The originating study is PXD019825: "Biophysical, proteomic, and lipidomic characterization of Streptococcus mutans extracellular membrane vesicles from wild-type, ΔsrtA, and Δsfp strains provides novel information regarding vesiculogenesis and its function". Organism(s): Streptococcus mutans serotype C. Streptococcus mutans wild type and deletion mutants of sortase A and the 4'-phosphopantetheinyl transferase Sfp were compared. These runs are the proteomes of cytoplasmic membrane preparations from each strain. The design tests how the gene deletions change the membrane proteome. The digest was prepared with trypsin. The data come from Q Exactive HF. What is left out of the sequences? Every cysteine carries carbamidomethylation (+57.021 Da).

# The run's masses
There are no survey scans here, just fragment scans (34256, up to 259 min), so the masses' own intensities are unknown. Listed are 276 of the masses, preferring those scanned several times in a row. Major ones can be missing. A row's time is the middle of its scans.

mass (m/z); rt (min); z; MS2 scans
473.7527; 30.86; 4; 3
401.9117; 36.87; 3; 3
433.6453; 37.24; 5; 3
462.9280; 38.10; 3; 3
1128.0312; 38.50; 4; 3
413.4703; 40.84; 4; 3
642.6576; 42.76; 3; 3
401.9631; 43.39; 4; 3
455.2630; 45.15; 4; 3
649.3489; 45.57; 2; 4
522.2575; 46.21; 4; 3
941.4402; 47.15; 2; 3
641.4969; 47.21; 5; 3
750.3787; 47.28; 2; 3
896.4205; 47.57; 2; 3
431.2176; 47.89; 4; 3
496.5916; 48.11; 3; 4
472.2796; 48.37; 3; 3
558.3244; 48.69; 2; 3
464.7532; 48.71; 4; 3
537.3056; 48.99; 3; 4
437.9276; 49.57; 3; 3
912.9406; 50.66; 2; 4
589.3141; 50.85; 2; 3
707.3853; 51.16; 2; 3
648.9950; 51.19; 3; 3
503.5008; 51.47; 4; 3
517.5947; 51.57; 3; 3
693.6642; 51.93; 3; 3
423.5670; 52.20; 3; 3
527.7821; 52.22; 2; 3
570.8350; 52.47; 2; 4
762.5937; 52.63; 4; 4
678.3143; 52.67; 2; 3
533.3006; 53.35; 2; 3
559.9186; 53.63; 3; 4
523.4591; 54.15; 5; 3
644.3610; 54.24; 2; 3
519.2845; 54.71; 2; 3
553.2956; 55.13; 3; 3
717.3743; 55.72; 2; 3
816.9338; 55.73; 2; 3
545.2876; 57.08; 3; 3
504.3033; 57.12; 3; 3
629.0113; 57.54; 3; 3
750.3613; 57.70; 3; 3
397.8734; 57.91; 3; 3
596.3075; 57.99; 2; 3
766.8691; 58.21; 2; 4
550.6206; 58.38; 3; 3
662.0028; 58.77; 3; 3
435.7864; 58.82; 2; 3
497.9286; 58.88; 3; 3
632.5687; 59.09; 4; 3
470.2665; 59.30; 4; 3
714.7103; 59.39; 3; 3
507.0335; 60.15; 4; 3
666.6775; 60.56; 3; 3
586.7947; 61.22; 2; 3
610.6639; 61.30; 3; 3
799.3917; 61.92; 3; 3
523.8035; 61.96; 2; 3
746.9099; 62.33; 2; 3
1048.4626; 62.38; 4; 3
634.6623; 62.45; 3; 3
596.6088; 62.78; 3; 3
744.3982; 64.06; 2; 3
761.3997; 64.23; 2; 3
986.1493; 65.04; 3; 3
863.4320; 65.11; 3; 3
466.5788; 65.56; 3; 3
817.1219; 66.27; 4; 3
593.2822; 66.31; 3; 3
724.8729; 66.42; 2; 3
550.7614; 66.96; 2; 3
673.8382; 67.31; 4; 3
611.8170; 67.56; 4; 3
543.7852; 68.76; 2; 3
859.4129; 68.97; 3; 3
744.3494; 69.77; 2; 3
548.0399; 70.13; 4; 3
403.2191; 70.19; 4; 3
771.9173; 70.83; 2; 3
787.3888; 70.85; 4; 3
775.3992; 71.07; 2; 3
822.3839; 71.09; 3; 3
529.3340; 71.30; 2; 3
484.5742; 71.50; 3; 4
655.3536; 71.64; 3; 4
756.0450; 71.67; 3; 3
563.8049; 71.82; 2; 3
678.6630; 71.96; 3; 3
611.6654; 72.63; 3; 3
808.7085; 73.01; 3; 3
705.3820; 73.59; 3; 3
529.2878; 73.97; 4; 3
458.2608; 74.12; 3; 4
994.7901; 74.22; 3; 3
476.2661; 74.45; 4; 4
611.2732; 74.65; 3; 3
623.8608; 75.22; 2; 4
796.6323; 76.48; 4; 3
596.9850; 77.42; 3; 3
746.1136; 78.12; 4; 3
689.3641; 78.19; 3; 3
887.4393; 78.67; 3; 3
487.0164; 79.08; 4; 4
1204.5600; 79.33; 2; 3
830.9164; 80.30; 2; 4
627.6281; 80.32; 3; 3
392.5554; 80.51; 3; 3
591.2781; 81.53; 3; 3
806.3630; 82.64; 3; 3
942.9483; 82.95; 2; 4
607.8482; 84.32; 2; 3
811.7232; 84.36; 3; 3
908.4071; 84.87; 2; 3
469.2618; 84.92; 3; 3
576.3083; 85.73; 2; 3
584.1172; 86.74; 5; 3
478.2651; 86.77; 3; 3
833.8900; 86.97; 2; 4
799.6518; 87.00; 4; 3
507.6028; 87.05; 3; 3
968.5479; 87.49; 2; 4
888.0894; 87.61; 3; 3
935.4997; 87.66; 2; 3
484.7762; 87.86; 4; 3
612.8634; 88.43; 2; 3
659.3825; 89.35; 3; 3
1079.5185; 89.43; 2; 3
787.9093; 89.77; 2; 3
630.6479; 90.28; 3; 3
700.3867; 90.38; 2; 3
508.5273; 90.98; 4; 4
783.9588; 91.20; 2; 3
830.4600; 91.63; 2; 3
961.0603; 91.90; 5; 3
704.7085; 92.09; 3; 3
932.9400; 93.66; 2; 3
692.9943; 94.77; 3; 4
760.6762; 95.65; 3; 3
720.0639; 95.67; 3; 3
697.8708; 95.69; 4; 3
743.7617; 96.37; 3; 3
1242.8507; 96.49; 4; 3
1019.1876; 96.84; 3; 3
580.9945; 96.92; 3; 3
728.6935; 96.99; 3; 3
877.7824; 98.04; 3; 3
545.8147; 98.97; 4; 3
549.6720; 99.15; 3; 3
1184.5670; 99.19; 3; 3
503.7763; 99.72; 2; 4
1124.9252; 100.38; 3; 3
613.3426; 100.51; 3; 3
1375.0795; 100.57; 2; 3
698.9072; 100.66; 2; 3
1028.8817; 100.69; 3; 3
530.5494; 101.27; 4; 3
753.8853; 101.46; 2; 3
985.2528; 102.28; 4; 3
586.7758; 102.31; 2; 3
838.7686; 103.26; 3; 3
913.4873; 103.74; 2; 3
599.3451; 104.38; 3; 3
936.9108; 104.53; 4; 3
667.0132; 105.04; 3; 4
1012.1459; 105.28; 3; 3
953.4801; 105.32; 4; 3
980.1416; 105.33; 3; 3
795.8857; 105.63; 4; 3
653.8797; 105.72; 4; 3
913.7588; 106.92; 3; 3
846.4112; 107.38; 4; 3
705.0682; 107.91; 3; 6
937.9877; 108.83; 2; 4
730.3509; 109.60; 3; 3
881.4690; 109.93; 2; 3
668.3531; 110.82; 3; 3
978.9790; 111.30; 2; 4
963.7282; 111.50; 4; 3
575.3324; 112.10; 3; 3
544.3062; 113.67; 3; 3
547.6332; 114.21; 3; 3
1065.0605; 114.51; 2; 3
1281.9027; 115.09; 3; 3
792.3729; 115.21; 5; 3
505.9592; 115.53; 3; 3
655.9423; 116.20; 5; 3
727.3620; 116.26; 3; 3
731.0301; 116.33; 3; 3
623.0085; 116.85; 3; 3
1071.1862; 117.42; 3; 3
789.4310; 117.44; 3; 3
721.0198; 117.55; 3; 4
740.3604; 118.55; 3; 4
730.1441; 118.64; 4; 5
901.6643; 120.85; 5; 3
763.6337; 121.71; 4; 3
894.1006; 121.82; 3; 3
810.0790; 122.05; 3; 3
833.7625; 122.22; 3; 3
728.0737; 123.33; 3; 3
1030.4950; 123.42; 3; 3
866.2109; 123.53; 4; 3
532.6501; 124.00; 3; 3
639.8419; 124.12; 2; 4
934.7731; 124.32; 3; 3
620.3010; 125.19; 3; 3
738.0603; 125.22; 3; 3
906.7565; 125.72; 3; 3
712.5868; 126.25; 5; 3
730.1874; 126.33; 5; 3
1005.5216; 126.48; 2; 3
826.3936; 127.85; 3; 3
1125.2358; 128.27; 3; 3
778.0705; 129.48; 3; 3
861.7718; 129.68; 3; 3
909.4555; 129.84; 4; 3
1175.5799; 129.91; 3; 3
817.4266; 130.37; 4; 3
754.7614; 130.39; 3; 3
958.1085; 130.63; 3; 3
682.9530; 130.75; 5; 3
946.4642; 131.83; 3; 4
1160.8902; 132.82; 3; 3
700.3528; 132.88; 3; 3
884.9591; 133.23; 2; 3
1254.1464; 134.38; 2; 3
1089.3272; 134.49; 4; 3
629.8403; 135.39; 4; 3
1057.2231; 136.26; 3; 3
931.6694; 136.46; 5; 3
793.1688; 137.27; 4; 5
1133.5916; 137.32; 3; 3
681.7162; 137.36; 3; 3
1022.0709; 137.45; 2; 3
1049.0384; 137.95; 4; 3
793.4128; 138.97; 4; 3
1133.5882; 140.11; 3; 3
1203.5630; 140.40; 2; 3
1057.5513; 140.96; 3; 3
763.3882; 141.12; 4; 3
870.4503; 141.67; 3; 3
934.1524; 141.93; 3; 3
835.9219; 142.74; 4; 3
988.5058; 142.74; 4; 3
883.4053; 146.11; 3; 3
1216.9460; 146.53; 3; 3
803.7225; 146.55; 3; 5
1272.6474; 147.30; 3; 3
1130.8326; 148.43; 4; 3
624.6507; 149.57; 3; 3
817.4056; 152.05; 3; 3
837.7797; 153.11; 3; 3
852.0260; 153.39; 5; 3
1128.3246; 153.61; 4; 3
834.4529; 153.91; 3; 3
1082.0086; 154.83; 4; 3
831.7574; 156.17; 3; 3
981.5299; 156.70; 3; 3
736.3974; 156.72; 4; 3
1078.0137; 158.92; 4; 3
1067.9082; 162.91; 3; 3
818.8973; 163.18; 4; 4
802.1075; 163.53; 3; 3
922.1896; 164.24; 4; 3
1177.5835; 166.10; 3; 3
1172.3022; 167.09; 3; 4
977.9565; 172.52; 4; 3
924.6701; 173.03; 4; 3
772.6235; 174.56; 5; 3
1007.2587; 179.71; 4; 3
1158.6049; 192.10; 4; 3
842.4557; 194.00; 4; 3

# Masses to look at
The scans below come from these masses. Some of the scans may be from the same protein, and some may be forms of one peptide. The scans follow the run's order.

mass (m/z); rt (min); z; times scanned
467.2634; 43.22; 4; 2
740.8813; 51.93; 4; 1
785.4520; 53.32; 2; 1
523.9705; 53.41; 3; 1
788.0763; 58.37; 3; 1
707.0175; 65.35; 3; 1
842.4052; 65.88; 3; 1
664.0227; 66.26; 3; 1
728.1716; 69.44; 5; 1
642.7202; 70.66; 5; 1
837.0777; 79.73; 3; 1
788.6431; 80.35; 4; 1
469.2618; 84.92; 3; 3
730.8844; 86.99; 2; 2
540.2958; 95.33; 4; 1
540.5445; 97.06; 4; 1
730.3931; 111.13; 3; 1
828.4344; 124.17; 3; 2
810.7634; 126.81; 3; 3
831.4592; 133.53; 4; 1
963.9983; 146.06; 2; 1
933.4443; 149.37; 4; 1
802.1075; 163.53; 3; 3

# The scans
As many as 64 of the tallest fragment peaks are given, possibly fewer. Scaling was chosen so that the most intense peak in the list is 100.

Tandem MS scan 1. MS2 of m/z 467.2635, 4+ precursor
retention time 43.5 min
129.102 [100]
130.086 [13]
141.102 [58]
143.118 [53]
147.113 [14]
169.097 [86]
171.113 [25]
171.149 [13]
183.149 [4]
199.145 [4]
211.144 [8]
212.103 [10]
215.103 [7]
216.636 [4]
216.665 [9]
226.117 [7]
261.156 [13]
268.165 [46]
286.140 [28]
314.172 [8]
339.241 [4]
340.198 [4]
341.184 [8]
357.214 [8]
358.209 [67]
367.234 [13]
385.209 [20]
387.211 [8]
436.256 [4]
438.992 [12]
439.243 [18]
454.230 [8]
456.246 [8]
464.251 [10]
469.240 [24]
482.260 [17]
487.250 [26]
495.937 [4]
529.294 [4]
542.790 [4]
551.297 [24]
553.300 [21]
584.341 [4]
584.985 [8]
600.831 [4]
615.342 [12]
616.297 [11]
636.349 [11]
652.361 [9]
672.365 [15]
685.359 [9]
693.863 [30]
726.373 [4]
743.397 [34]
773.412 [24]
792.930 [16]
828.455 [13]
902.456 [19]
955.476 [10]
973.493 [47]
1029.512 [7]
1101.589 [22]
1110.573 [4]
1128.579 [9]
Identified fragments: 129.102 [y1-H2O+], 169.097 [int. PA], 358.209 [y3+], 141.102 [int. PA-CO], 143.118 [int. AV-CO], 973.493 [y9+], 268.165 [int. PAV], 743.397 [y14++], 693.863 [y13++], 286.140 [int. VDA], 487.250 [y4+], 171.113 [int. AV], 551.297 [y10++], 469.240 [y4-H2O+], 773.412 [y7+], 1101.589 [y10+], 553.300 [int. PAVVDA], 385.209 [int. AVVD], 902.456 [y8+], 439.243 [y17++++ isotope], 482.260 [int. PAVVD], 792.930 [y15++], 672.365 [y6+], 147.113 [y1+], 171.149 [int. VV-CO], 828.455 [y16++], 367.234 [int. PAVV], 130.086 [y1-NH3+], 261.156 [y2+], 615.342 [y5+], 438.992 [y17++++], 636.349 [y12++], 955.476 [y9-H2O+], 212.103 [int. PN], 685.359 [y13-NH3++], 584.985 [y17+++], 341.184 [y3-NH3+], 211.144 [b2+], 314.172 [int. VVD], 387.211 [y7++], 215.103 [int. VD], 183.149 [a2+], 600.831 [y11++], 199.145 [int. VV], 340.198 [y3-H2O+], 495.937 [y14+++], 542.790 [y10-NH3++]
Proposed sequence: IPAVVDAVKAETGKEPNK (0.99)

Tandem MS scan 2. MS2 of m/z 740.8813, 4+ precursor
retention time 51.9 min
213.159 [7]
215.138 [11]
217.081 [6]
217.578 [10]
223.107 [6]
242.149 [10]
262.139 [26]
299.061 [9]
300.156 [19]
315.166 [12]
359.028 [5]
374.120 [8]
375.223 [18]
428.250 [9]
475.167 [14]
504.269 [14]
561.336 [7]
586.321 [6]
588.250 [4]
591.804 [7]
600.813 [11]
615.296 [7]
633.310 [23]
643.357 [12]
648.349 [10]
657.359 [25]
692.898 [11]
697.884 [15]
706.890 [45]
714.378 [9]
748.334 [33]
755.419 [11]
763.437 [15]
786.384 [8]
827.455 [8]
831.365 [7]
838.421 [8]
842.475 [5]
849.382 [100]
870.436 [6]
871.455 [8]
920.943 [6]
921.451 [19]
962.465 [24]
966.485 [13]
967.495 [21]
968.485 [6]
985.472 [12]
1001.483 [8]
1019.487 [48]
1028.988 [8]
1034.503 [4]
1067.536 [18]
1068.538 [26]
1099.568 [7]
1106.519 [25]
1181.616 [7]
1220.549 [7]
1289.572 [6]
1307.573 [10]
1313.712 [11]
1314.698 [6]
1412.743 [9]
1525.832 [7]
Identified fragments: 849.382 [y7+], 1019.487 [y9+], 706.890 [b13++], 748.334 [y6+], 262.139 [y2+], 1106.519 [y10+], 657.359 [b12++], 962.465 [y8+], 633.310 [y5+], 375.223 [y3+], 763.437 [b14++], 697.884 [b13-H2O++], 475.167 [int. TDEE], 504.269 [y4+], 315.166 [b3+], 215.138 [int. TI], 1313.712 [b12+], 600.813 [b11++], 648.349 [b12-H2O++], 242.149 [int. IQ], 714.378 [b7+], 428.250 [b4+], 1001.483 [y9-H2O+], 827.455 [b15++], 374.120 [int. DEE], 591.804 [b11-H2O++], 615.296 [y5-H2O+], 1099.568 [b10+], 831.365 [y7-H2O+], 213.159 [int. IV], 1220.549 [y11+], 1289.572 [y12-H2O+], 217.081 [int. TD], 586.321 [b6+], 842.475 [b8+]
Proposed sequence: AKDLGTQKEQTIVIQSNSGLTDEEIDK (0.99)

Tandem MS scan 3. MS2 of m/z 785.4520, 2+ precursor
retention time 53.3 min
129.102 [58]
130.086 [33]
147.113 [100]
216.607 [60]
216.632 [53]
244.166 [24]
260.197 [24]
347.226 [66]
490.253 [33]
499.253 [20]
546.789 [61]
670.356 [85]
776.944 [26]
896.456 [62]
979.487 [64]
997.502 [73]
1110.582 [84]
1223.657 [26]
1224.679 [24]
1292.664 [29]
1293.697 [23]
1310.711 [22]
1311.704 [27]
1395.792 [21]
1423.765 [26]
Identified fragments: 147.113 [y1+], 670.356 [b6+], 1110.582 [b10+], 997.502 [b9+], 347.226 [y3+], 979.487 [b9-H2O+], 896.456 [b8+], 546.789 [b10-H2O++], 129.102 [y1-H2O+], 130.086 [y1-NH3+], 490.253 [b9-H2O++], 1292.664 [b12-H2O+], 1311.704 [b12+ isotope], 1423.765 [b13+], 776.944 [p-NH3++], 1223.657 [b11+], 260.197 [y2+], 1293.697 [b12-NH3+], 1310.711 [b12+], 1395.792 [y13-H2O+], 499.253 [b9++]
Proposed sequence: RQAVTNPETILSIK (0.99)

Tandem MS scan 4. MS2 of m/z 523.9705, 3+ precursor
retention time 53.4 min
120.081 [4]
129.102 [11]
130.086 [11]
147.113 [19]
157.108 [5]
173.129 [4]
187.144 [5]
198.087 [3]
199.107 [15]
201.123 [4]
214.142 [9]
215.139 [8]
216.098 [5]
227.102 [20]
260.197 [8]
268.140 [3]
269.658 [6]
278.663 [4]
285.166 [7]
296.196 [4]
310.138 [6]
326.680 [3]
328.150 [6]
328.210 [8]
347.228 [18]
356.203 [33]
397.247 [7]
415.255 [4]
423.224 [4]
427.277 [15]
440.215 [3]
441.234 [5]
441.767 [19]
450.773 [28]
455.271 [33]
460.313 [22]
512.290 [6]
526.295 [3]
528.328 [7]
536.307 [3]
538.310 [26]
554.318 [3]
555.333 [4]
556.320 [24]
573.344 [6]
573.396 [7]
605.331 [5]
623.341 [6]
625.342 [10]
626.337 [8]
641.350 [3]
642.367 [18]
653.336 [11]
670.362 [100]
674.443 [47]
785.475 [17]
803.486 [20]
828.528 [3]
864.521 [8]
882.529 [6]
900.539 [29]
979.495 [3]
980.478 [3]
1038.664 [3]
The same neutral mass as scan 3, in a different charge state and at about the same time. Shared peaks include that scan's b6+, y1+, y2+ and y3+.
Identified fragments: 670.362 [b6+], 674.443 [y6+], 356.203 [b3+], 455.271 [b4+], 900.539 [y8+], 450.773 [y8++], 538.310 [b5-H2O+], 556.320 [b5+], 460.313 [y4+], 803.486 [y7+], 227.102 [int. PE], 441.767 [y8-H2O++], 147.113 [y1+], 347.228 [y3+], 642.367 [a6+], 785.475 [y7-H2O+], 199.107 [int. PE-CO], 427.277 [a4+], 129.102 [y1-H2O+], 130.086 [y1-NH3+], 653.336 [b6-NH3+], 260.197 [y2+], 215.139 [int. TI], 328.210 [a3+], 285.166 [b2+], 573.396 [y5+], 528.328 [a5+], 882.529 [y8-H2O+], 310.138 [int. PET-H2O], 269.658 [b5-H2O++], 328.150 [int. PET], 187.144 [int. TI-CO], 216.098 [int. TN], 441.234 [int. PETI], 201.123 [int. VT], 173.129 [int. VT-CO], 415.255 [int. TILS], 278.663 [b5++], 198.087 [int. TN-H2O], 268.140 [b2-NH3+], 641.350 [int. PETILS], 979.495 [b9-H2O+], 440.215 [b8-NH3++], 980.478 [b9-NH3+], 326.680 [b6-H2O++], 554.318 [int. PETIL]
Proposed sequence: RQAVTNPETILSIK (0.99)

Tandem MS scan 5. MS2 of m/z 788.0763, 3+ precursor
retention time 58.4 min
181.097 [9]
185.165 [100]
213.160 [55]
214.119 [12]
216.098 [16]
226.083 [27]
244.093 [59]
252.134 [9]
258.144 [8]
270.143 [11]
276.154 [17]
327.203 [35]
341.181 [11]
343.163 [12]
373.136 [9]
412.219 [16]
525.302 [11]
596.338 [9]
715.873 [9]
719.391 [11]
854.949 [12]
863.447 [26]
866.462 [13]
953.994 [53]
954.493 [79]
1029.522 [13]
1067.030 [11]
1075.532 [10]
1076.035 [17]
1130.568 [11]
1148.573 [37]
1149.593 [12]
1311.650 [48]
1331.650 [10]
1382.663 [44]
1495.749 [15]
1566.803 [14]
Identified fragments: 185.165 [a2+], 954.493 [y18++ isotope], 244.093 [int. NE], 213.160 [b2+], 953.994 [y18++], 1311.650 [y11+], 1382.663 [y12+], 1148.573 [y10+], 327.203 [b3+], 226.083 [int. NE-H2O], 863.447 [y7+], 276.154 [y2+], 1076.035 [y20++ isotope], 412.219 [int. PTAAA], 216.098 [int. NE-CO], 1495.749 [y13+], 1566.803 [y14+], 854.949 [y16++], 214.119 [int. VN], 343.163 [int. VNE], 270.143 [int. PTA], 1067.030 [y20-NH3++], 1130.568 [y10-H2O+], 341.181 [int. PTAA], 525.302 [int. PTAAAL], 1075.532 [y20++], 252.134 [int. PTA-H2O], 258.144 [y2-H2O+]
Proposed sequence: IVNEPTAAALAYGLDKTDKDEK (0.99)

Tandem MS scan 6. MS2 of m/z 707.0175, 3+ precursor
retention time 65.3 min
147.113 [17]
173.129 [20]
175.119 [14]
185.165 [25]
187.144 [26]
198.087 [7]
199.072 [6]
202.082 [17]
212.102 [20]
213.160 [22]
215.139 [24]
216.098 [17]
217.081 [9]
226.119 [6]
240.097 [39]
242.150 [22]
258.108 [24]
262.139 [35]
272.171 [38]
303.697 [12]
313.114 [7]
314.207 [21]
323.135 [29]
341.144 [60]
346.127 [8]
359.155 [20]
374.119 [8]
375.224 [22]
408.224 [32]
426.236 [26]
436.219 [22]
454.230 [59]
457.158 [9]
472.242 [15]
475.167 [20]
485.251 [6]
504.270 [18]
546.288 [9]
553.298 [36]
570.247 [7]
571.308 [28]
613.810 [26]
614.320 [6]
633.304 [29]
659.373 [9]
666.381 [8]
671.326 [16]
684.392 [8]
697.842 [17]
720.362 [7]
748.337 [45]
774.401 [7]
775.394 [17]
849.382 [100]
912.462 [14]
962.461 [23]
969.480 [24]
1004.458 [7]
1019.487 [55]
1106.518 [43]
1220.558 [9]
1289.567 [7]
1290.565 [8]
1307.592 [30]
Relative to scan 2, the neutral mass is about 841.47 Da lighter. Recurring here: scan 2's y4+, y5+, y6+, y7+, y8+, y9+, y10+ and y11+. Moved by the same mass: scan 2's b10+ to 258.108 (b2+ here), b12+ to 472.242 (b4+ here).
Identified fragments: 849.382 [y7+], 341.144 [b3-H2O+], 454.230 [b4-H2O+], 1019.487 [y9+], 748.337 [y6+], 1106.518 [y10+], 240.097 [b2-H2O+], 553.298 [b5-H2O+], 262.139 [y2+], 1307.592 [y12+], 633.304 [y5+], 571.308 [b5+], 187.144 [int. TI-CO], 185.165 [int. IV-CO], 258.108 [b2+], 215.139 [int. TI], 962.461 [y8+], 242.150 [int. IQ], 213.160 [int. IV], 375.224 [y3+], 314.207 [int. TIV], 475.167 [int. TDEE], 359.155 [b3+], 504.270 [y4+], 216.098 [int. QS], 202.082 [int. SN], 147.113 [y1+], 472.242 [b4+], 1220.558 [y11+], 217.081 [int. TD], 374.119 [int. DEE], 666.381 [b6-H2O+], 1290.565 [y12-NH3+], 684.392 [b6+], 198.087 [int. QS-H2O], 199.072 [int. TD-H2O]
Proposed sequence: EQTIVIQSNSGLTDEEIDK (0.99)

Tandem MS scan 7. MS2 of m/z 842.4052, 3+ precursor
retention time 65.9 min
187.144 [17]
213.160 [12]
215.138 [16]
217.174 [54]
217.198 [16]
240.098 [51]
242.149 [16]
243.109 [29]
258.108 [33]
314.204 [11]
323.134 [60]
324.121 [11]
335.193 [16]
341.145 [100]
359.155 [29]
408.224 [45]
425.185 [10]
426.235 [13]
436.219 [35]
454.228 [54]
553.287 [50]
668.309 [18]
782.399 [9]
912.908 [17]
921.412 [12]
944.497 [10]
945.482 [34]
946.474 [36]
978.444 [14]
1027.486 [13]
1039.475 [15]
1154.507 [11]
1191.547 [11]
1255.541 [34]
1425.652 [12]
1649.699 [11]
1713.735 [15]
Relative to scan 6, the neutral mass is about 406.16 Da heavier. Shared peaks include scan 6's b2+ and b3+. Shifted by that mass: that scan's y1+ to 553.287 (y4+ here), y2+ to 668.309 (y5+ here), y5+ to 1039.475 (y8+ here), y6+ to 1154.507 (y9+ here), y7+ to 1255.541 (y10+ here).
Identified fragments: 341.145 [b3-H2O+], 454.228 [b4-H2O+], 240.098 [b2-H2O+], 553.287 [y4+], 1255.541 [y10+], 258.108 [b2+], 359.155 [b3+], 668.309 [y5+], 912.908 [y16-NH3++], 187.144 [int. TI-CO], 242.149 [int. IQ], 215.138 [int. TI], 1039.475 [y8+], 1713.735 [y15+], 1027.486 [y18++], 213.160 [int. IV], 921.412 [y16++], 1425.652 [y12+], 1154.507 [y9+], 314.204 [int. TIV], 1191.547 [y10-CH4SO+], 425.185 [y3+]
Proposed sequence: EQTIVIQSNSGLTDEEIDKMM(+15.99)K (0.50); EQTIVIQSNSGLTDEEIDKM(+15.99)MK (0.45)
Positional isomers that this scan does not fully resolve.

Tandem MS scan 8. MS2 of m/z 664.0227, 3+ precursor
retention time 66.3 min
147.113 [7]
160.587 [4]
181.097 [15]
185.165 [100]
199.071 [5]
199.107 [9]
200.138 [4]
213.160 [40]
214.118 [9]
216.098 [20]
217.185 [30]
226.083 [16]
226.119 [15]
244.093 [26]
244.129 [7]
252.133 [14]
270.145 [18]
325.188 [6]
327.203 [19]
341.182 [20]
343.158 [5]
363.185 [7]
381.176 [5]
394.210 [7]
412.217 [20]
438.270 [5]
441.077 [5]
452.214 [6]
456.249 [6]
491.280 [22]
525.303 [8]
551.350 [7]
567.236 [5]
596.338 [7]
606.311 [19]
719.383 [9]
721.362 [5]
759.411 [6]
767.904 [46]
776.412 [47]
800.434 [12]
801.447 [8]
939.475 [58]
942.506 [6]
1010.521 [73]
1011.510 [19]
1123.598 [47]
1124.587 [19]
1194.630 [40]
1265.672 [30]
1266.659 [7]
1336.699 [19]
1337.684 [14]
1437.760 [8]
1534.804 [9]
Relative to scan 5, this peptide measures about 372.16 Da lighter. The peaks in common include that scan's b2+ and b3+. Moved by the same mass: scan 5's y7+ to 491.280 (y4+ here), y10+ to 776.412 (y7+ here), y11+ to 939.475 (y8+ here), y12+ to 1010.521 (y9+ here), y13+ to 1123.598 (y10+ here).
Identified fragments: 185.165 [a2+], 1010.521 [y9+], 939.475 [y8+], 776.412 [y7+], 1123.598 [y10+], 767.904 [y15++], 1194.630 [y11+], 213.160 [b2+], 1265.672 [y12+], 244.093 [int. NE], 491.280 [y4+], 412.217 [int. PTAAA], 341.182 [int. PTAA], 216.098 [int. NE-CO], 606.311 [y5+], 327.203 [b3+], 1336.699 [y13+], 270.145 [int. PTA], 226.083 [int. NE-H2O], 181.097 [int. PT-H2O], 252.133 [int. PTA-H2O], 214.118 [int. VN], 199.107 [int. PT], 719.383 [y6+], 1534.804 [y15+], 525.303 [int. PTAAAL], 1437.760 [y14+], 147.113 [y1+], 244.129 [y2-H2O+], 363.185 [y3+], 456.249 [b4+], 343.158 [int. VNE]
Proposed sequence: IVNEPTAAALAYGLDKTDK (0.99)

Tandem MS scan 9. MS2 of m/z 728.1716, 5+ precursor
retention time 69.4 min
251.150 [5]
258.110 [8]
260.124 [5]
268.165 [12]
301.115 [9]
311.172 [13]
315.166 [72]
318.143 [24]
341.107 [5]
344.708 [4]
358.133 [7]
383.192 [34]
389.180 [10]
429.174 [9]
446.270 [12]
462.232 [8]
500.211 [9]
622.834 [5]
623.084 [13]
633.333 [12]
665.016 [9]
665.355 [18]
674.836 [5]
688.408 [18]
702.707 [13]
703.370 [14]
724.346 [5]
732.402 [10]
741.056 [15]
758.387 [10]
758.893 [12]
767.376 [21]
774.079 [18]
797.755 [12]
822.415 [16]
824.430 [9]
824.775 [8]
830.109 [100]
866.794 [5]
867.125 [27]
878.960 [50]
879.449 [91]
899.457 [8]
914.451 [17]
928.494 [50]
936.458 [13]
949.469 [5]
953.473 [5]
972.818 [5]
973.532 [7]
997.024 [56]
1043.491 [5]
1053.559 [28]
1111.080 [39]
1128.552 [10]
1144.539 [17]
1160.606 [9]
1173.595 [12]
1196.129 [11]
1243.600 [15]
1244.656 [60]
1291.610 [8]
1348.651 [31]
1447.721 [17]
Identified fragments: 830.109 [y23+++], 315.166 [b3+], 1244.656 [y23++], 997.024 [y18++], 928.494 [y17++], 878.960 [y16++], 1111.080 [y20++], 383.192 [int. PAVD], 1053.559 [y19++], 688.408 [y6+], 665.355 [y12++], 774.079 [y21+++], 822.415 [y15++], 741.056 [y20+++], 702.707 [y19+++], 446.270 [y4+], 268.165 [int. PAV], 1173.595 [y11+], 758.893 [y14++ isotope], 633.333 [int. PAVDIH], 797.755 [y22+++], 1196.129 [y22++], 758.387 [y14++], 1160.606 [y21++], 665.016 [y18+++], 301.115 [int. ADN], 429.174 [int. ADNQ], 462.232 [b4+], 258.110 [int. AAD], 358.133 [int. DNQ], 260.124 [int. STA], 972.818 [y27+++], 251.150 [int. IH], 344.708 [y6++]
Proposed sequence: SQVFSTAADNQPAVDIHVLQGERPMAADNKTLGR (0.99)

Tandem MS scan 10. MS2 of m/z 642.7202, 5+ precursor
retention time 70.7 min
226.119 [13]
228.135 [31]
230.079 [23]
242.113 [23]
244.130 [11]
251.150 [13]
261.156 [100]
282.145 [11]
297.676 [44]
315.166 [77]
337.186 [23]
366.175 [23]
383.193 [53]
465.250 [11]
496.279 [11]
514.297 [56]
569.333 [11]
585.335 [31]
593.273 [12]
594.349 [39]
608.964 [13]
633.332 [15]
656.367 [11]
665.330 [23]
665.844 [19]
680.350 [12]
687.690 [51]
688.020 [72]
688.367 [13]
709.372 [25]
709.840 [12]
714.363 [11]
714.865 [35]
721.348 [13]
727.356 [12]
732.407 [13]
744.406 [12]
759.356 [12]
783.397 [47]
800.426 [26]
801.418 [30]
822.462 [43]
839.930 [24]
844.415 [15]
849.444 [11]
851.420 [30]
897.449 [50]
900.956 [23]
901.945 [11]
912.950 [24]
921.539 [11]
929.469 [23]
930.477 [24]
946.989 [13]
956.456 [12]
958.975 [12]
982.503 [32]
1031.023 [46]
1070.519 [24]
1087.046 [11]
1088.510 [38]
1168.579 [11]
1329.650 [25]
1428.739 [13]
Relative to scan 9, this peptide measures about 427.26 Da lighter. Recurring here: scan 9's b3+. Moved by the same mass, divided by the ion's charge: that scan's y6+ to 261.156 (y2+ here), y16++ to 665.330 (y12++ here), y17++ to 714.865 (y13++ here), y18++ to 783.397 (y14++ here), y19++ to 839.930 (y15++ here).
Identified fragments: 261.156 [y2+], 315.166 [b3+], 688.020 [y19+++ isotope], 383.193 [int. PAVD], 687.690 [y19+++], 897.449 [y16++], 783.397 [y14++], 1031.023 [y19++], 1088.510 [y10+], 714.865 [y13++], 982.503 [y18++], 1329.650 [y12+], 839.930 [y15++], 1070.519 [y10-H2O+], 366.175 [int. DIH], 665.330 [y12++], 633.332 [int. PAVDIH], 946.989 [y17++], 721.348 [b7+], 1428.739 [y13+], 244.130 [y2-NH3+]
Proposed sequence: SQVFSTAADNQPAVDIHVLQGERPMAADNK (0.90)

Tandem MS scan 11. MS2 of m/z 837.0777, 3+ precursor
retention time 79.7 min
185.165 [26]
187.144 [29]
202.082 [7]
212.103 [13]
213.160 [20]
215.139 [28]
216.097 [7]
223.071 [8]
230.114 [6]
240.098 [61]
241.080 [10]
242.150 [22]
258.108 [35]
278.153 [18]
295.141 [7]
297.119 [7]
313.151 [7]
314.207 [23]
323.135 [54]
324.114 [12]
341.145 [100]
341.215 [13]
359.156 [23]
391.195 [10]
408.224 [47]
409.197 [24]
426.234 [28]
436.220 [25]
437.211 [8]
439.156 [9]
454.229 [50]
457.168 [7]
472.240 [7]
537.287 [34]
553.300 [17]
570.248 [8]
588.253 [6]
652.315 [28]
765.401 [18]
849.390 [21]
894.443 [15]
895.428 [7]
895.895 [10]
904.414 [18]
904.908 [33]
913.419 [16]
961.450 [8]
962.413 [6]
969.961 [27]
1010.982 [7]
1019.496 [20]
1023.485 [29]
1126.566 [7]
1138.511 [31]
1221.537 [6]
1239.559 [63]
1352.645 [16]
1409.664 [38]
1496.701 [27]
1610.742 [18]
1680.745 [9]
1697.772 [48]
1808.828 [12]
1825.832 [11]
Relative to scan 6, the neutral mass is about 390.18 Da heavier. Recurring here: that scan's b2+, b3+ and b4+. Shifted by that mass: scan 6's y1+ to 537.287 (y4+ here), y2+ to 652.315 (y5+ here), y3+ to 765.401 (y6+ here), y4+ to 894.443 (y7+ here), y5+ to 1023.485 (y8+ here).
Identified fragments: 341.145 [b3-H2O+], 1239.559 [y10+], 240.098 [b2-H2O+], 454.229 [b4-H2O+], 1697.772 [y15+], 1409.664 [y12+], 258.108 [b2+], 537.287 [y4+], 904.908 [y16-NH3++], 1138.511 [y9+], 1023.485 [y8+], 187.144 [int. TI-CO], 215.139 [int. TI], 652.315 [y5+], 969.961 [y17++], 1496.701 [y13+], 185.165 [int. IV-CO], 409.197 [y3+], 359.156 [b3+], 314.207 [int. TIV], 242.150 [int. IQ], 849.390 [y15++], 1019.496 [y18++], 213.160 [int. IV], 904.414 [y16-H2O++], 765.401 [y6+], 1610.742 [y14+], 278.153 [y2+], 553.300 [b5-H2O+], 1352.645 [y11+], 913.419 [y16++], 894.443 [y7+], 1825.832 [y16+], 241.080 [b2-NH3+], 1680.745 [y15-NH3+], 961.450 [y17-NH3++], 216.097 [int. QS], 1126.566 [y20++], 472.240 [b4+], 202.082 [int. SN], 1010.982 [y18-NH3++], 230.114 [a2+]
Proposed sequence: EQTIVIQSNSGLTDEEIDKMMK (0.99)

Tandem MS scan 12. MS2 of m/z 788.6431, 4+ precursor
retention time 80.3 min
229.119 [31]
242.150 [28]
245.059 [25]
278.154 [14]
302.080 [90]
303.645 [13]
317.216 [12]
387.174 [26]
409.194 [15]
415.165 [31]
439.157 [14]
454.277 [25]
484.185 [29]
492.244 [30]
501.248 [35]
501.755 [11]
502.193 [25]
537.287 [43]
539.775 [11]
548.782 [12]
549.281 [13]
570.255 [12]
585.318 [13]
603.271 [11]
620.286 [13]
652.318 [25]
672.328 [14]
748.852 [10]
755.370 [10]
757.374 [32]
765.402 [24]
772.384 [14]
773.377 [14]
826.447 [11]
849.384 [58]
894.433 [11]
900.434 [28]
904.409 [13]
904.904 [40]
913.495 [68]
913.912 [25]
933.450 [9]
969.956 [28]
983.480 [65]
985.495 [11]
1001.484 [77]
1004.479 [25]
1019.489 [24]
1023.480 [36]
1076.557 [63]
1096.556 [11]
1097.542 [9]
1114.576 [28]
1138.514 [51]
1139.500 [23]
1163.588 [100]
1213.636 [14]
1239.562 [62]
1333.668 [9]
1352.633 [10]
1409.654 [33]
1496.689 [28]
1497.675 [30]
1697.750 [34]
Relative to scan 11, the neutral mass is about 642.33 Da heavier. Recurring here: scan 11's y10+, y11+, y12+, y13+, y15+, y15++, y17++ and y18++. Moved by the same mass: scan 11's b2+ to 900.434 (b8+ here), b3+ to 1001.484 (b9+ here), b4+ to 1114.576 (b10+ here).
Identified fragments: 1001.484 [b9+], 983.480 [b9-H2O+], 1239.562 [y10+], 849.384 [y15++], 1138.514 [y9+], 537.287 [y4+], 904.904 [y16-NH3++], 1023.480 [y8+], 501.248 [b9++], 1697.750 [y15+], 1409.654 [y12+], 229.119 [b2+], 492.244 [b9-H2O++], 242.150 [int. IQ], 1114.576 [b10+], 1496.689 [y13+], 969.956 [y17++], 900.434 [b8+], 652.318 [y5+], 1019.489 [y18++], 765.402 [y6+], 409.194 [y3+], 278.154 [y2+], 772.384 [b7+], 1213.636 [b11+], 620.286 [y10++], 549.281 [b10-NH3++], 904.409 [y16-H2O++], 548.782 [b10-H2O++], 1096.556 [b10-H2O+], 894.433 [y7+], 748.852 [y13++], 1352.633 [y11+], 755.370 [b7-NH3+], 1097.542 [b10-NH3+]
Proposed sequence: DLGTQKEQTIVIQSNSGLTDEEIDKMMK (0.99)

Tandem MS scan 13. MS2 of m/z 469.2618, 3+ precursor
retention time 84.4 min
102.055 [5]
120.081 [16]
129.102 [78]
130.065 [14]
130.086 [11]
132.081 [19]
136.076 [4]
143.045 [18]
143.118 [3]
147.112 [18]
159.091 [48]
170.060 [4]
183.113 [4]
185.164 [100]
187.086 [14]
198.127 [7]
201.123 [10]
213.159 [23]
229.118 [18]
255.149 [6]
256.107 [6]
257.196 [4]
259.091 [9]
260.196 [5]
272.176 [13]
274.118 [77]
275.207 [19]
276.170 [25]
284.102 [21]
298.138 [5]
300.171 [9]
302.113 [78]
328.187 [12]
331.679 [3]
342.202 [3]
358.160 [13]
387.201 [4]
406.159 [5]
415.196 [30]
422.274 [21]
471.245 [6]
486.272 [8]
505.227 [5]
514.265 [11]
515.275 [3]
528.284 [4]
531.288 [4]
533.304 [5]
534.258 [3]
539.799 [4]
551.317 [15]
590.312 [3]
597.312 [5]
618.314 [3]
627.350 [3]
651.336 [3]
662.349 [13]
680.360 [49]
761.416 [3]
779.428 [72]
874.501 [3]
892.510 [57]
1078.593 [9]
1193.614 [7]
Identified fragments: 185.164 [a2+], 302.113 [int. DW], 129.102 [y1-H2O+], 274.118 [int. DW-CO], 779.428 [y6+], 892.510 [y7+], 680.360 [y5+], 159.091 [immonium W], 415.196 [int. IDW], 276.170 [int. FK], 213.159 [b2+], 422.274 [y3+], 275.207 [y2+], 147.112 [y1+], 229.118 [int. ID], 120.081 [immonium F], 551.317 [y4+], 272.176 [int. WL-CO], 662.349 [y5-H2O+], 358.160 [int. VEE], 328.187 [b3+], 514.265 [b4+], 130.086 [y1-NH3+], 201.123 [int. ID-CO], 300.171 [int. WL], 259.091 [int. EE], 1078.593 [y8+], 486.272 [a4+], 1193.614 [y9+], 471.245 [int. LVEE], 533.304 [y4-H2O+], 102.055 [immonium E], 505.227 [int. VEEF], 406.159 [int. EEF], 597.312 [y9++], 528.284 [int. IDWL], 257.196 [y2-H2O+], 531.288 [y8-NH3++], 539.799 [y8++], 534.258 [int. EEFK], 627.350 [b5+], 331.679 [y5-H2O++], 342.202 [int. LVE], 874.501 [y7-H2O+], 761.416 [y6-H2O+]
Proposed sequence: VIDWLVEEFKK (0.99)

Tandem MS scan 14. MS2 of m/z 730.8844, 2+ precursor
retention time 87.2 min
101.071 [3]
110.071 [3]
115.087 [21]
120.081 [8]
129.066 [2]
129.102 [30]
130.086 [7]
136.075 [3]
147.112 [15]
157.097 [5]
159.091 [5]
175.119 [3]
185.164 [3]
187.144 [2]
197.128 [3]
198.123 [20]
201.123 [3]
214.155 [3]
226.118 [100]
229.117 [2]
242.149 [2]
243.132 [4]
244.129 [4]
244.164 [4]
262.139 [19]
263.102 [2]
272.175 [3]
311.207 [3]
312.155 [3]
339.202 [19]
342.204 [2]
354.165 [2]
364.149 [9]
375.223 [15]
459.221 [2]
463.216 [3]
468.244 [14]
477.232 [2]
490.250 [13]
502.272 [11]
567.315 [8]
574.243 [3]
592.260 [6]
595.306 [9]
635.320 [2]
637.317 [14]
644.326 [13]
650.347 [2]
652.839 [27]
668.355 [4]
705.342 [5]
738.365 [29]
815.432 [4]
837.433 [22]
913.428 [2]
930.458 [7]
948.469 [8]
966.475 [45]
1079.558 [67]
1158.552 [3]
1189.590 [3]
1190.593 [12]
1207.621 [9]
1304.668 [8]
Identified fragments: 226.118 [int. PQ], 1079.558 [y9+], 966.475 [y8+], 129.102 [a2+], 738.365 [y6+], 652.839 [y11++], 837.433 [y7+], 198.123 [int. PQ-CO], 339.202 [int. PQI], 262.139 [y2+], 375.223 [y3+], 147.112 [y1+], 468.244 [int. PQIE], 637.317 [y5+], 490.250 [y4+], 644.326 [y11-NH3++], 1190.593 [y10-NH3+], 595.306 [y10-H2O++], 364.149 [int. TFD], 1207.621 [y10+], 1304.668 [y11+], 120.081 [immonium F], 948.469 [y8-H2O+], 567.315 [int. PQIEV], 130.086 [y1-NH3+], 157.097 [b2+], 244.129 [y2-H2O+], 243.132 [int. IE], 668.355 [int. PQIEVT], 214.155 [int. QI-CO], 201.123 [int. VT], 463.216 [int. VTFD], 197.128 [int. VP], 101.071 [immonium Q], 229.117 [int. EV], 342.204 [int. IEV], 477.232 [int. EVTF], 242.149 [int. QI], 263.102 [int. FD]
Proposed sequence: GVPQIEVTFDIDK (0.99)

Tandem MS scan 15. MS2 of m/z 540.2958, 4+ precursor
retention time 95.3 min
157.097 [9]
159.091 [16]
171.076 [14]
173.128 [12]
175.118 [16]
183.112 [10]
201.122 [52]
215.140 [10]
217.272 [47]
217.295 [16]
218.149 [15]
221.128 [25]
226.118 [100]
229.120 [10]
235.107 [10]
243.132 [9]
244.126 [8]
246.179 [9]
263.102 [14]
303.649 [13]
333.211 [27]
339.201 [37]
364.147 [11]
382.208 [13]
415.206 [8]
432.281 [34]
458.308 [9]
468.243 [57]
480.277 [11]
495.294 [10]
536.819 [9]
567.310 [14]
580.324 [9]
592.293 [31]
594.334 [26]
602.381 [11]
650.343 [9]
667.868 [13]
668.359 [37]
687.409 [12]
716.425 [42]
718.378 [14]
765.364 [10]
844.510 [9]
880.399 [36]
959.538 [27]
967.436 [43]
Against scan 14, this peptide measures about 697.40 Da heavier. The peaks in common include that scan's b2+. Moved by the same mass: that scan's y1+ to 844.510 (y8+ here), y2+ to 959.538 (y9+ here).
Identified fragments: 468.243 [int. PQIE], 716.425 [y7+], 339.201 [int. PQI], 668.359 [int. PQIEVT], 432.281 [y4+], 959.538 [y9+], 333.211 [y3+], 594.334 [y11++], 567.310 [int. PQIEV], 382.208 [b4+], 667.868 [y12++], 364.147 [int. TFD], 602.381 [y6+], 480.277 [y9++], 495.294 [b5+], 844.510 [y8+], 536.819 [y10++], 246.179 [y2+], 157.097 [b2+]
Proposed sequence: GVPQIEVTFDIDKNGIVSVK (0.90)

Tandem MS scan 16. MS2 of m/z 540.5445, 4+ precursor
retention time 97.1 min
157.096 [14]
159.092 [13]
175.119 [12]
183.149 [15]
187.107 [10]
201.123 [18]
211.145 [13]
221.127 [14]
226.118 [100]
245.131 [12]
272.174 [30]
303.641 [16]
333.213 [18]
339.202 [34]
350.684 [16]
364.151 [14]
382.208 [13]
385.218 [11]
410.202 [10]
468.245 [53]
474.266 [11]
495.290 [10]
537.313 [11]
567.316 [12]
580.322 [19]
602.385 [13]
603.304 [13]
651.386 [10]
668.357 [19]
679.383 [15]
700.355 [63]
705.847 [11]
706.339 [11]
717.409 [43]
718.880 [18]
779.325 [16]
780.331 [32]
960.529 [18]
Compared with scan 15, this peptide measures about 0.99 Da heavier. Shared peaks include that scan's b2+, b4+, b5+, y3+ and y6+. Moved by the same mass, divided by the ion's charge: that scan's y7+ to 717.409, y9+ to 960.529, y10++ to 537.313, y12++ to 668.357.
Identified fragments: 468.245 [int. PQIE], 717.409 [y7+], 339.202 [int. PQI], 668.357 [y12++], 960.529 [y9+], 333.213 [y3+], 718.880 [y13++], 157.096 [b2+], 602.385 [y6+], 382.208 [b4+], 537.313 [y10++], 495.290 [b5+]
Proposed sequence: GVPQIEVTFDIDKN(+0.98)GIVSVK (0.98)

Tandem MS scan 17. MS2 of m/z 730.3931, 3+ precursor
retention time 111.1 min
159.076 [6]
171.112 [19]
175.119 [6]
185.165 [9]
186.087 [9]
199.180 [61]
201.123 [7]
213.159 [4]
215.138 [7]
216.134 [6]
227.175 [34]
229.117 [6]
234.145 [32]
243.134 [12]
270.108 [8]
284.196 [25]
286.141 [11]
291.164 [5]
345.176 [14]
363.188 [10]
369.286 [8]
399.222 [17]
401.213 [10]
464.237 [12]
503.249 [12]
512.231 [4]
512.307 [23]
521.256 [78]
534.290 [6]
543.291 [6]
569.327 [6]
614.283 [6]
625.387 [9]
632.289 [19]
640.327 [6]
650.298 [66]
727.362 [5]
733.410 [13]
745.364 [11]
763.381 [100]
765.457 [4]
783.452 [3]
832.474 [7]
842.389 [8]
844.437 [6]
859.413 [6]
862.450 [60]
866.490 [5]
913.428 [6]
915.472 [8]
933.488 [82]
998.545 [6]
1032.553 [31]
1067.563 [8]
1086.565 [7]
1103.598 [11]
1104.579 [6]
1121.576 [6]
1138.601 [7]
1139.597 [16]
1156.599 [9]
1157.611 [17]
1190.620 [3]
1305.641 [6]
Identified fragments: 763.381 [y7+], 933.488 [y9+], 521.256 [y5+], 650.298 [y6+], 199.180 [a2+], 862.450 [y8+], 227.175 [b2+], 234.145 [y2+], 1032.553 [y10+], 284.196 [b3+], 512.307 [b5+], 632.289 [y6-H2O+], 171.112 [int. IG], 399.222 [int. IGID], 1139.597 [b12-NH3+], 345.176 [y3-H2O+], 243.134 [int. LE], 464.237 [y4+], 503.249 [y5-H2O+], 1103.598 [y11+], 286.141 [int. GID], 745.364 [y7-H2O+], 363.188 [y3+], 185.165 [int. VL-CO], 625.387 [b6+], 915.472 [y9-H2O+], 1067.563 [b11-H2O+], 1086.565 [y11-NH3+], 215.138 [int. LE-CO], 201.123 [int. ID-CO], 1138.601 [b12-H2O+], 216.134 [y2-H2O+], 159.076 [int. GT], 543.291 [y11-H2O++], 844.437 [y8-H2O+], 229.117 [int. ID], 998.545 [b10+], 866.490 [b9-H2O+], 765.457 [b8-H2O+], 213.159 [int. VL], 783.452 [b8+], 1190.620 [y12+]
Proposed sequence: IIGIDLGTTNSAVAVLEGTESK picked at isotope +1 (0.55); IIGIDLGTTN(+0.98)SAVAVLEGTESK (0.30); anything else (0.15)
A deamidated peptide is hard to tell from a heavier isotope of the unmodified one.

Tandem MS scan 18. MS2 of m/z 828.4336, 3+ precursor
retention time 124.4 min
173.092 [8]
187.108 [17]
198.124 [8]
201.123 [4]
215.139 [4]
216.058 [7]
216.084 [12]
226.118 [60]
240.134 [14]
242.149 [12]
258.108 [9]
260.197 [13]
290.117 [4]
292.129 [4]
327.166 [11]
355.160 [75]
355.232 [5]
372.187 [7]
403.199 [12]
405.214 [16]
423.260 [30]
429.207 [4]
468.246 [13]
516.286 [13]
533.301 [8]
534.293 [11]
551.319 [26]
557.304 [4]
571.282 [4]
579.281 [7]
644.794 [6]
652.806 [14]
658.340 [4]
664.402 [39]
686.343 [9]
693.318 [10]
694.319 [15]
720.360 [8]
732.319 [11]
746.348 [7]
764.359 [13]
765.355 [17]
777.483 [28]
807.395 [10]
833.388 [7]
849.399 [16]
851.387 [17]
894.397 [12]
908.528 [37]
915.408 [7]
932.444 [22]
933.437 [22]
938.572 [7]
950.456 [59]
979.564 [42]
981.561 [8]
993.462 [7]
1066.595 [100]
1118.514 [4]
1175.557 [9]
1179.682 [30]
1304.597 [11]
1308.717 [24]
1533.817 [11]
Identified fragments: 1066.595 [y9+], 355.160 [b4-NH3+], 226.118 [int. PQ], 950.456 [b9+], 979.564 [y8+], 664.402 [y5+], 908.528 [y7+], 423.260 [y3+], 1179.682 [y10+], 777.483 [y6+], 551.319 [y4+], 1308.717 [y11+], 933.437 [b9-NH3+], 932.444 [b9-H2O+], 187.108 [b2+], 849.399 [b8+], 405.214 [int. LQY], 240.134 [b3-H2O+], 652.806 [b12++], 468.246 [int. PQEI], 260.197 [y2+], 403.199 [int. ISAM], 242.149 [int. LQ], 1304.597 [b12+], 534.293 [y4-NH3+], 1533.817 [y13+], 327.166 [int. TPQ], 1175.557 [b11+], 258.108 [int. QE], 686.343 [b7+], 198.124 [int. PQ-CO], 372.187 [b4+], 579.281 [b11-H2O++], 355.232 [int. ILQ], 557.304 [b6+], 290.117 [int. SAM], 201.123 [int. IS], 292.129 [int. QY], 429.207 [b5+]
Proposed sequence: VSANGKEYTPQEISAMILQYLK (0.99)

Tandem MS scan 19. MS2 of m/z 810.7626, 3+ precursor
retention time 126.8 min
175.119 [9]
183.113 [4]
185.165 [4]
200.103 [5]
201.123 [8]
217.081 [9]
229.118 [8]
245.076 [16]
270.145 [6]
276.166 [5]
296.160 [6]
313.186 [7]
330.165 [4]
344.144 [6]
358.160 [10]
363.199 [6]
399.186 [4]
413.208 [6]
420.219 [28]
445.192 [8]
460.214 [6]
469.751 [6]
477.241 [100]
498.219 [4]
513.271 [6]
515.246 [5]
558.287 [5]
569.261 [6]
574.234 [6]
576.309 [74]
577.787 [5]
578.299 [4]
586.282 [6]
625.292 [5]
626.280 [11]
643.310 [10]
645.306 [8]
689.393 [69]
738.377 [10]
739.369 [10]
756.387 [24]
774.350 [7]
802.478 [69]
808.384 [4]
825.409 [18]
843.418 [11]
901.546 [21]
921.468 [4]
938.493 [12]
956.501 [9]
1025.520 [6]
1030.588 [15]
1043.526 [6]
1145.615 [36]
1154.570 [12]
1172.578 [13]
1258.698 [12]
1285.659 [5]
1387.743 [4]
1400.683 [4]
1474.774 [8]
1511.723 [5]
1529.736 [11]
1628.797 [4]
Identified fragments: 477.241 [y5+], 576.309 [y6+], 802.478 [y8+], 689.393 [y7+], 1145.615 [y11+], 420.219 [y4+], 756.387 [b8+], 901.546 [y9+], 825.409 [b9-H2O+], 245.076 [int. DE], 1030.588 [y10+], 1172.578 [b12+], 1154.570 [b12-H2O+], 938.493 [b10-H2O+], 1258.698 [y12+], 626.280 [b7-NH3+], 1529.736 [b15+], 843.418 [b9+], 738.377 [b8-H2O+], 358.160 [int. EID], 643.310 [b7+], 175.119 [y1+], 956.501 [b10+], 217.081 [int. SE], 445.192 [int. SEID], 229.118 [int. ID], 1474.774 [y14+], 201.123 [int. LS], 313.186 [b3+], 363.199 [y3+], 1025.520 [b11-H2O+], 569.261 [b6-NH3+], 1043.526 [b11+], 460.214 [y5-NH3+], 586.282 [b6+], 344.144 [int. DEV], 296.160 [b3-NH3+], 1285.659 [b13+], 276.166 [y2+], 1511.723 [b15-H2O+], 515.246 [b5+], 625.292 [b7-H2O+], 200.103 [b2+], 558.287 [a6+], 1400.683 [b14+], 498.219 [b5-NH3+], 1628.797 [b16+], 1387.743 [y13+], 183.113 [int. LS-H2O], 330.165 [int. LSE]
Proposed sequence: QALSDAGLSLSEIDEVILVGGSTR (0.99)

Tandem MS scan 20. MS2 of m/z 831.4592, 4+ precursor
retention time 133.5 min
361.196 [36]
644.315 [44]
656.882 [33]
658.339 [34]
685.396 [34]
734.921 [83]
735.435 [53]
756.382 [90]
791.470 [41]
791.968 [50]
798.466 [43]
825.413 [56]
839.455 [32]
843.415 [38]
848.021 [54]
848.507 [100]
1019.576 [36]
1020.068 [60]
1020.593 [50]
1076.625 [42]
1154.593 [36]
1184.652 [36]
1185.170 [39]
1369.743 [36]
Identified fragments: 756.382 [b8+], 734.921 [y15++], 825.413 [b9-H2O+], 848.021 [y17++], 791.968 [y16++ isotope], 798.466 [y8+], 791.470 [y16++], 843.415 [b9+], 1019.576 [y20++], 685.396 [y14++], 656.882 [y13++]
Proposed sequence: QALSDAGLSLSEIDEVILVGGSTRIPAVVDAVK (0.90)

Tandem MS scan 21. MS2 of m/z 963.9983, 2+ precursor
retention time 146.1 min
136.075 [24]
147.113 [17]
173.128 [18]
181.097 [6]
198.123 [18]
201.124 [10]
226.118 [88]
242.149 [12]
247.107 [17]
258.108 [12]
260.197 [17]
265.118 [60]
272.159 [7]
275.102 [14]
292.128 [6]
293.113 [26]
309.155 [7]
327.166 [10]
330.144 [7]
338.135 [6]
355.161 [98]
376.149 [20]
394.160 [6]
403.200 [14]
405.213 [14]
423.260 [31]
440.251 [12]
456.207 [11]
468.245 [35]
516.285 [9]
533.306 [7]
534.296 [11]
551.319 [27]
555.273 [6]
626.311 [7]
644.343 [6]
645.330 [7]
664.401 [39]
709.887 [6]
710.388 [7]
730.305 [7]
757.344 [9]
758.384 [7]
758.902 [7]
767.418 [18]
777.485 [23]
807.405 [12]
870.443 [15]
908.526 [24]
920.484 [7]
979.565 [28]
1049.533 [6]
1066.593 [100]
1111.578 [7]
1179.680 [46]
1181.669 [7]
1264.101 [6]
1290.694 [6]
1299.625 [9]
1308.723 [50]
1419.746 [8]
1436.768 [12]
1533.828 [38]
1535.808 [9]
Relative to scan 18, this peptide measures about 556.30 Da lighter. The peaks in common include that scan's y5+, y6+, y7+, y8+, y9+, y10+, y11+ and y13+. Moved by the same mass: that scan's b9+ to 394.160 (b3+ here).
Identified fragments: 1066.593 [y9+], 355.161 [int. PQE], 226.118 [int. PQ], 265.118 [a2+], 1308.723 [y11+], 1179.680 [y10+], 664.401 [y5+], 1533.828 [y13+], 468.245 [int. PQEI], 423.260 [y3+], 979.565 [y8+], 551.319 [y4+], 293.113 [b2+], 136.075 [immonium Y], 908.526 [y7+], 777.485 [y6+], 376.149 [b3-H2O+], 767.418 [y13++], 198.123 [int. PQ-CO], 173.128 [int. IS-CO], 260.197 [y2+], 147.113 [y1+], 275.102 [b2-H2O+], 405.213 [int. LQY], 403.200 [int. ISAM], 258.108 [int. QE], 242.149 [int. LQ], 1436.768 [y12+], 534.296 [y4-NH3+], 456.207 [int. TPQE], 201.124 [int. IS], 327.166 [int. TPQ], 1419.746 [y12-NH3+], 758.902 [y13-NH3++], 309.155 [int. TPQ-H2O], 533.306 [y4-H2O+], 730.305 [b6-H2O+], 626.311 [int. PQEISA], 710.388 [y12-H2O++ isotope], 272.159 [int. ISA], 394.160 [b3+], 555.273 [int. PQEIS], 709.887 [y12-H2O++], 292.128 [int. QY]
Proposed sequence: EYTPQEISAMILQYLK (0.99)

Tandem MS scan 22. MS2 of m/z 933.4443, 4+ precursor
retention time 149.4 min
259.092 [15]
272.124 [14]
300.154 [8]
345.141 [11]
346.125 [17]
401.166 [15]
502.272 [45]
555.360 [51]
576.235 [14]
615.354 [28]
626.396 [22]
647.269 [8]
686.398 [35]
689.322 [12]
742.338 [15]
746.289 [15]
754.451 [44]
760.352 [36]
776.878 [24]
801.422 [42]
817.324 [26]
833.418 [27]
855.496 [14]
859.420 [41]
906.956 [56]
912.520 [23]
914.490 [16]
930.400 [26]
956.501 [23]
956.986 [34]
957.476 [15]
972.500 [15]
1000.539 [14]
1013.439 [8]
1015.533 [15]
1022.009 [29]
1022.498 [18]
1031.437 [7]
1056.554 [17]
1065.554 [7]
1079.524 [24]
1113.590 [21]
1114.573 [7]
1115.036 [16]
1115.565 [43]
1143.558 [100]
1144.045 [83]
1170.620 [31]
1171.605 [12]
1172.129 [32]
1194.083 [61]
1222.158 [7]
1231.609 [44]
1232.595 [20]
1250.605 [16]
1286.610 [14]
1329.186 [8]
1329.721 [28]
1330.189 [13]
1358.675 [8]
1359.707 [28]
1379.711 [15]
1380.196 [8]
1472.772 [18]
Identified fragments: none made
Proposed sequence: unassigned
Part of the spectrum fits: AM(+15.99)LEDIAVLTGGTVITEDLGLELKDTTIDALGQAAR (4+), giving 502.272 [y5+], 576.235 [b5+], 615.354 [y6+], 686.398 [y7+], 689.322 [b6+], 760.352 [b7+], 801.422 [y8+], 859.420 [b8+], 972.500 [b9+]

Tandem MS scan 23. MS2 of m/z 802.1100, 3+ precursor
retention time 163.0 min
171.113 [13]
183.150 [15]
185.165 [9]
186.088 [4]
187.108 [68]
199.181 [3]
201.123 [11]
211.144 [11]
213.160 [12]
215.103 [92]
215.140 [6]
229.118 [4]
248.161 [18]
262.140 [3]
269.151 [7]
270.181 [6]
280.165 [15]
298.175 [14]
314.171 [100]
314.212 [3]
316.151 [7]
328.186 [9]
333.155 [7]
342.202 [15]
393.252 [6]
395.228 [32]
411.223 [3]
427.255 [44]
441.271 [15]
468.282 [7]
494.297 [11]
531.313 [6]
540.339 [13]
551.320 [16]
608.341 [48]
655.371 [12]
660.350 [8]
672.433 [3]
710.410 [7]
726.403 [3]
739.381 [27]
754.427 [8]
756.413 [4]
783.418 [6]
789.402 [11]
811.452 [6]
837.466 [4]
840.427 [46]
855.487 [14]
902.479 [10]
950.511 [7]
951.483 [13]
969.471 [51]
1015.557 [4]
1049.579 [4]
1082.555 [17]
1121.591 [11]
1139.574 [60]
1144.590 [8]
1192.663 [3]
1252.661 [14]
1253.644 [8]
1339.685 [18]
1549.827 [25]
Identified fragments: 314.171 [b3+], 215.103 [b2+], 187.108 [a2+], 1139.574 [y11+], 969.471 [y9+], 608.341 [y6+], 840.427 [y8+], 427.255 [b4+], 395.228 [y3+], 739.381 [y7+], 1549.827 [y15+], 1339.685 [y13+], 248.161 [y2+], 1082.555 [y10+], 551.320 [y5+], 280.165 [int. VTP-H2O], 441.271 [int. VLLD], 183.150 [int. PL-CO], 342.202 [int. LLD], 1252.661 [y12+], 298.175 [int. VTP], 855.487 [b8+], 540.339 [b5+], 171.113 [int. LG], 655.371 [b6+], 213.160 [int. VL], 211.144 [int. PL], 494.297 [y4+], 201.123 [int. VT], 328.186 [int. LDV], 185.165 [int. VL-CO], 316.151 [int. DVT], 468.282 [int. PLSLG], 837.466 [b8-H2O+], 229.118 [int. LD]
Proposed sequence: DVVLLDVTPLSLGIETMGGVFTK (0.99)
Further peaks fit a co-eluting peptide: ANFALGGITNAMVELLEEGLVDK (3+), giving 186.088 [b2+], 262.140 [y2+], 333.155 [b3+], 531.313 [y5+], 789.402 [y7+], 902.479 [y8+]

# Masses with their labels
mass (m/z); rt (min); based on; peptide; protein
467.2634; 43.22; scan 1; IPAVVDAVKAETGKEPNK; dnaK
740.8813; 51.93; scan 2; AKDLGTQKEQTIVIQSNSGLTDEEIDK; dnaK
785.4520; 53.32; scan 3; RQAVTNPETILSIK; dnaK
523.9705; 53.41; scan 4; RQAVTNPETILSIK; dnaK
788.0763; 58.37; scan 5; IVNEPTAAALAYGLDKTDKDEK; dnaK
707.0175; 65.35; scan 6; EQTIVIQSNSGLTDEEIDK; dnaK
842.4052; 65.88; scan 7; EQTIVIQSNSGLTDEEIDKMM(+15.99)K (site uncertain); dnaK
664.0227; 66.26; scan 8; IVNEPTAAALAYGLDKTDK; dnaK
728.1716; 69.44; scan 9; SQVFSTAADNQPAVDIHVLQGERPMAADNKTLGR; dnaK
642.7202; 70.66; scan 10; SQVFSTAADNQPAVDIHVLQGERPMAADNK; dnaK
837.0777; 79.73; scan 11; EQTIVIQSNSGLTDEEIDKMMK; dnaK
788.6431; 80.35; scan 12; DLGTQKEQTIVIQSNSGLTDEEIDKMMK; dnaK
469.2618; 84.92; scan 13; VIDWLVEEFKK; dnaK
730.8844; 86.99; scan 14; GVPQIEVTFDIDK; dnaK
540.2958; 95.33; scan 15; GVPQIEVTFDIDKNGIVSVK; dnaK
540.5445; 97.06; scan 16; GVPQIEVTFDIDKN(+0.98)GIVSVK; dnaK
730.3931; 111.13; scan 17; IIGIDLGTTNSAVAVLEGTESK picked at isotope +1 (uncertain); dnaK
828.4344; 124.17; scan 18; VSANGKEYTPQEISAMILQYLK; dnaK
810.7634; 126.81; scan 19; QALSDAGLSLSEIDEVILVGGSTR; dnaK
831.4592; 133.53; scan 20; QALSDAGLSLSEIDEVILVGGSTRIPAVVDAVK; dnaK
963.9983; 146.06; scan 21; EYTPQEISAMILQYLK; dnaK
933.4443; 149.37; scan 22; unlabelled; -
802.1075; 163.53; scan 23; DVVLLDVTPLSLGIETMGGVFTK; dnaK

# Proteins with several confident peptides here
- Scans 1, 2, 3, 4, 5, 6, 7, 8, 9, 10, 11, 12, 13, 14, 15, 16, 17, 18, 19, 20, 21 and 23: 19 peptides of Chaperone protein DnaK (dnaK, O06942). These scans cover residues 4-25, 55-68, 77-98, 142-163, 206-216, 292-333, 358-380, 393-426 and 438-487 of its 612 residues.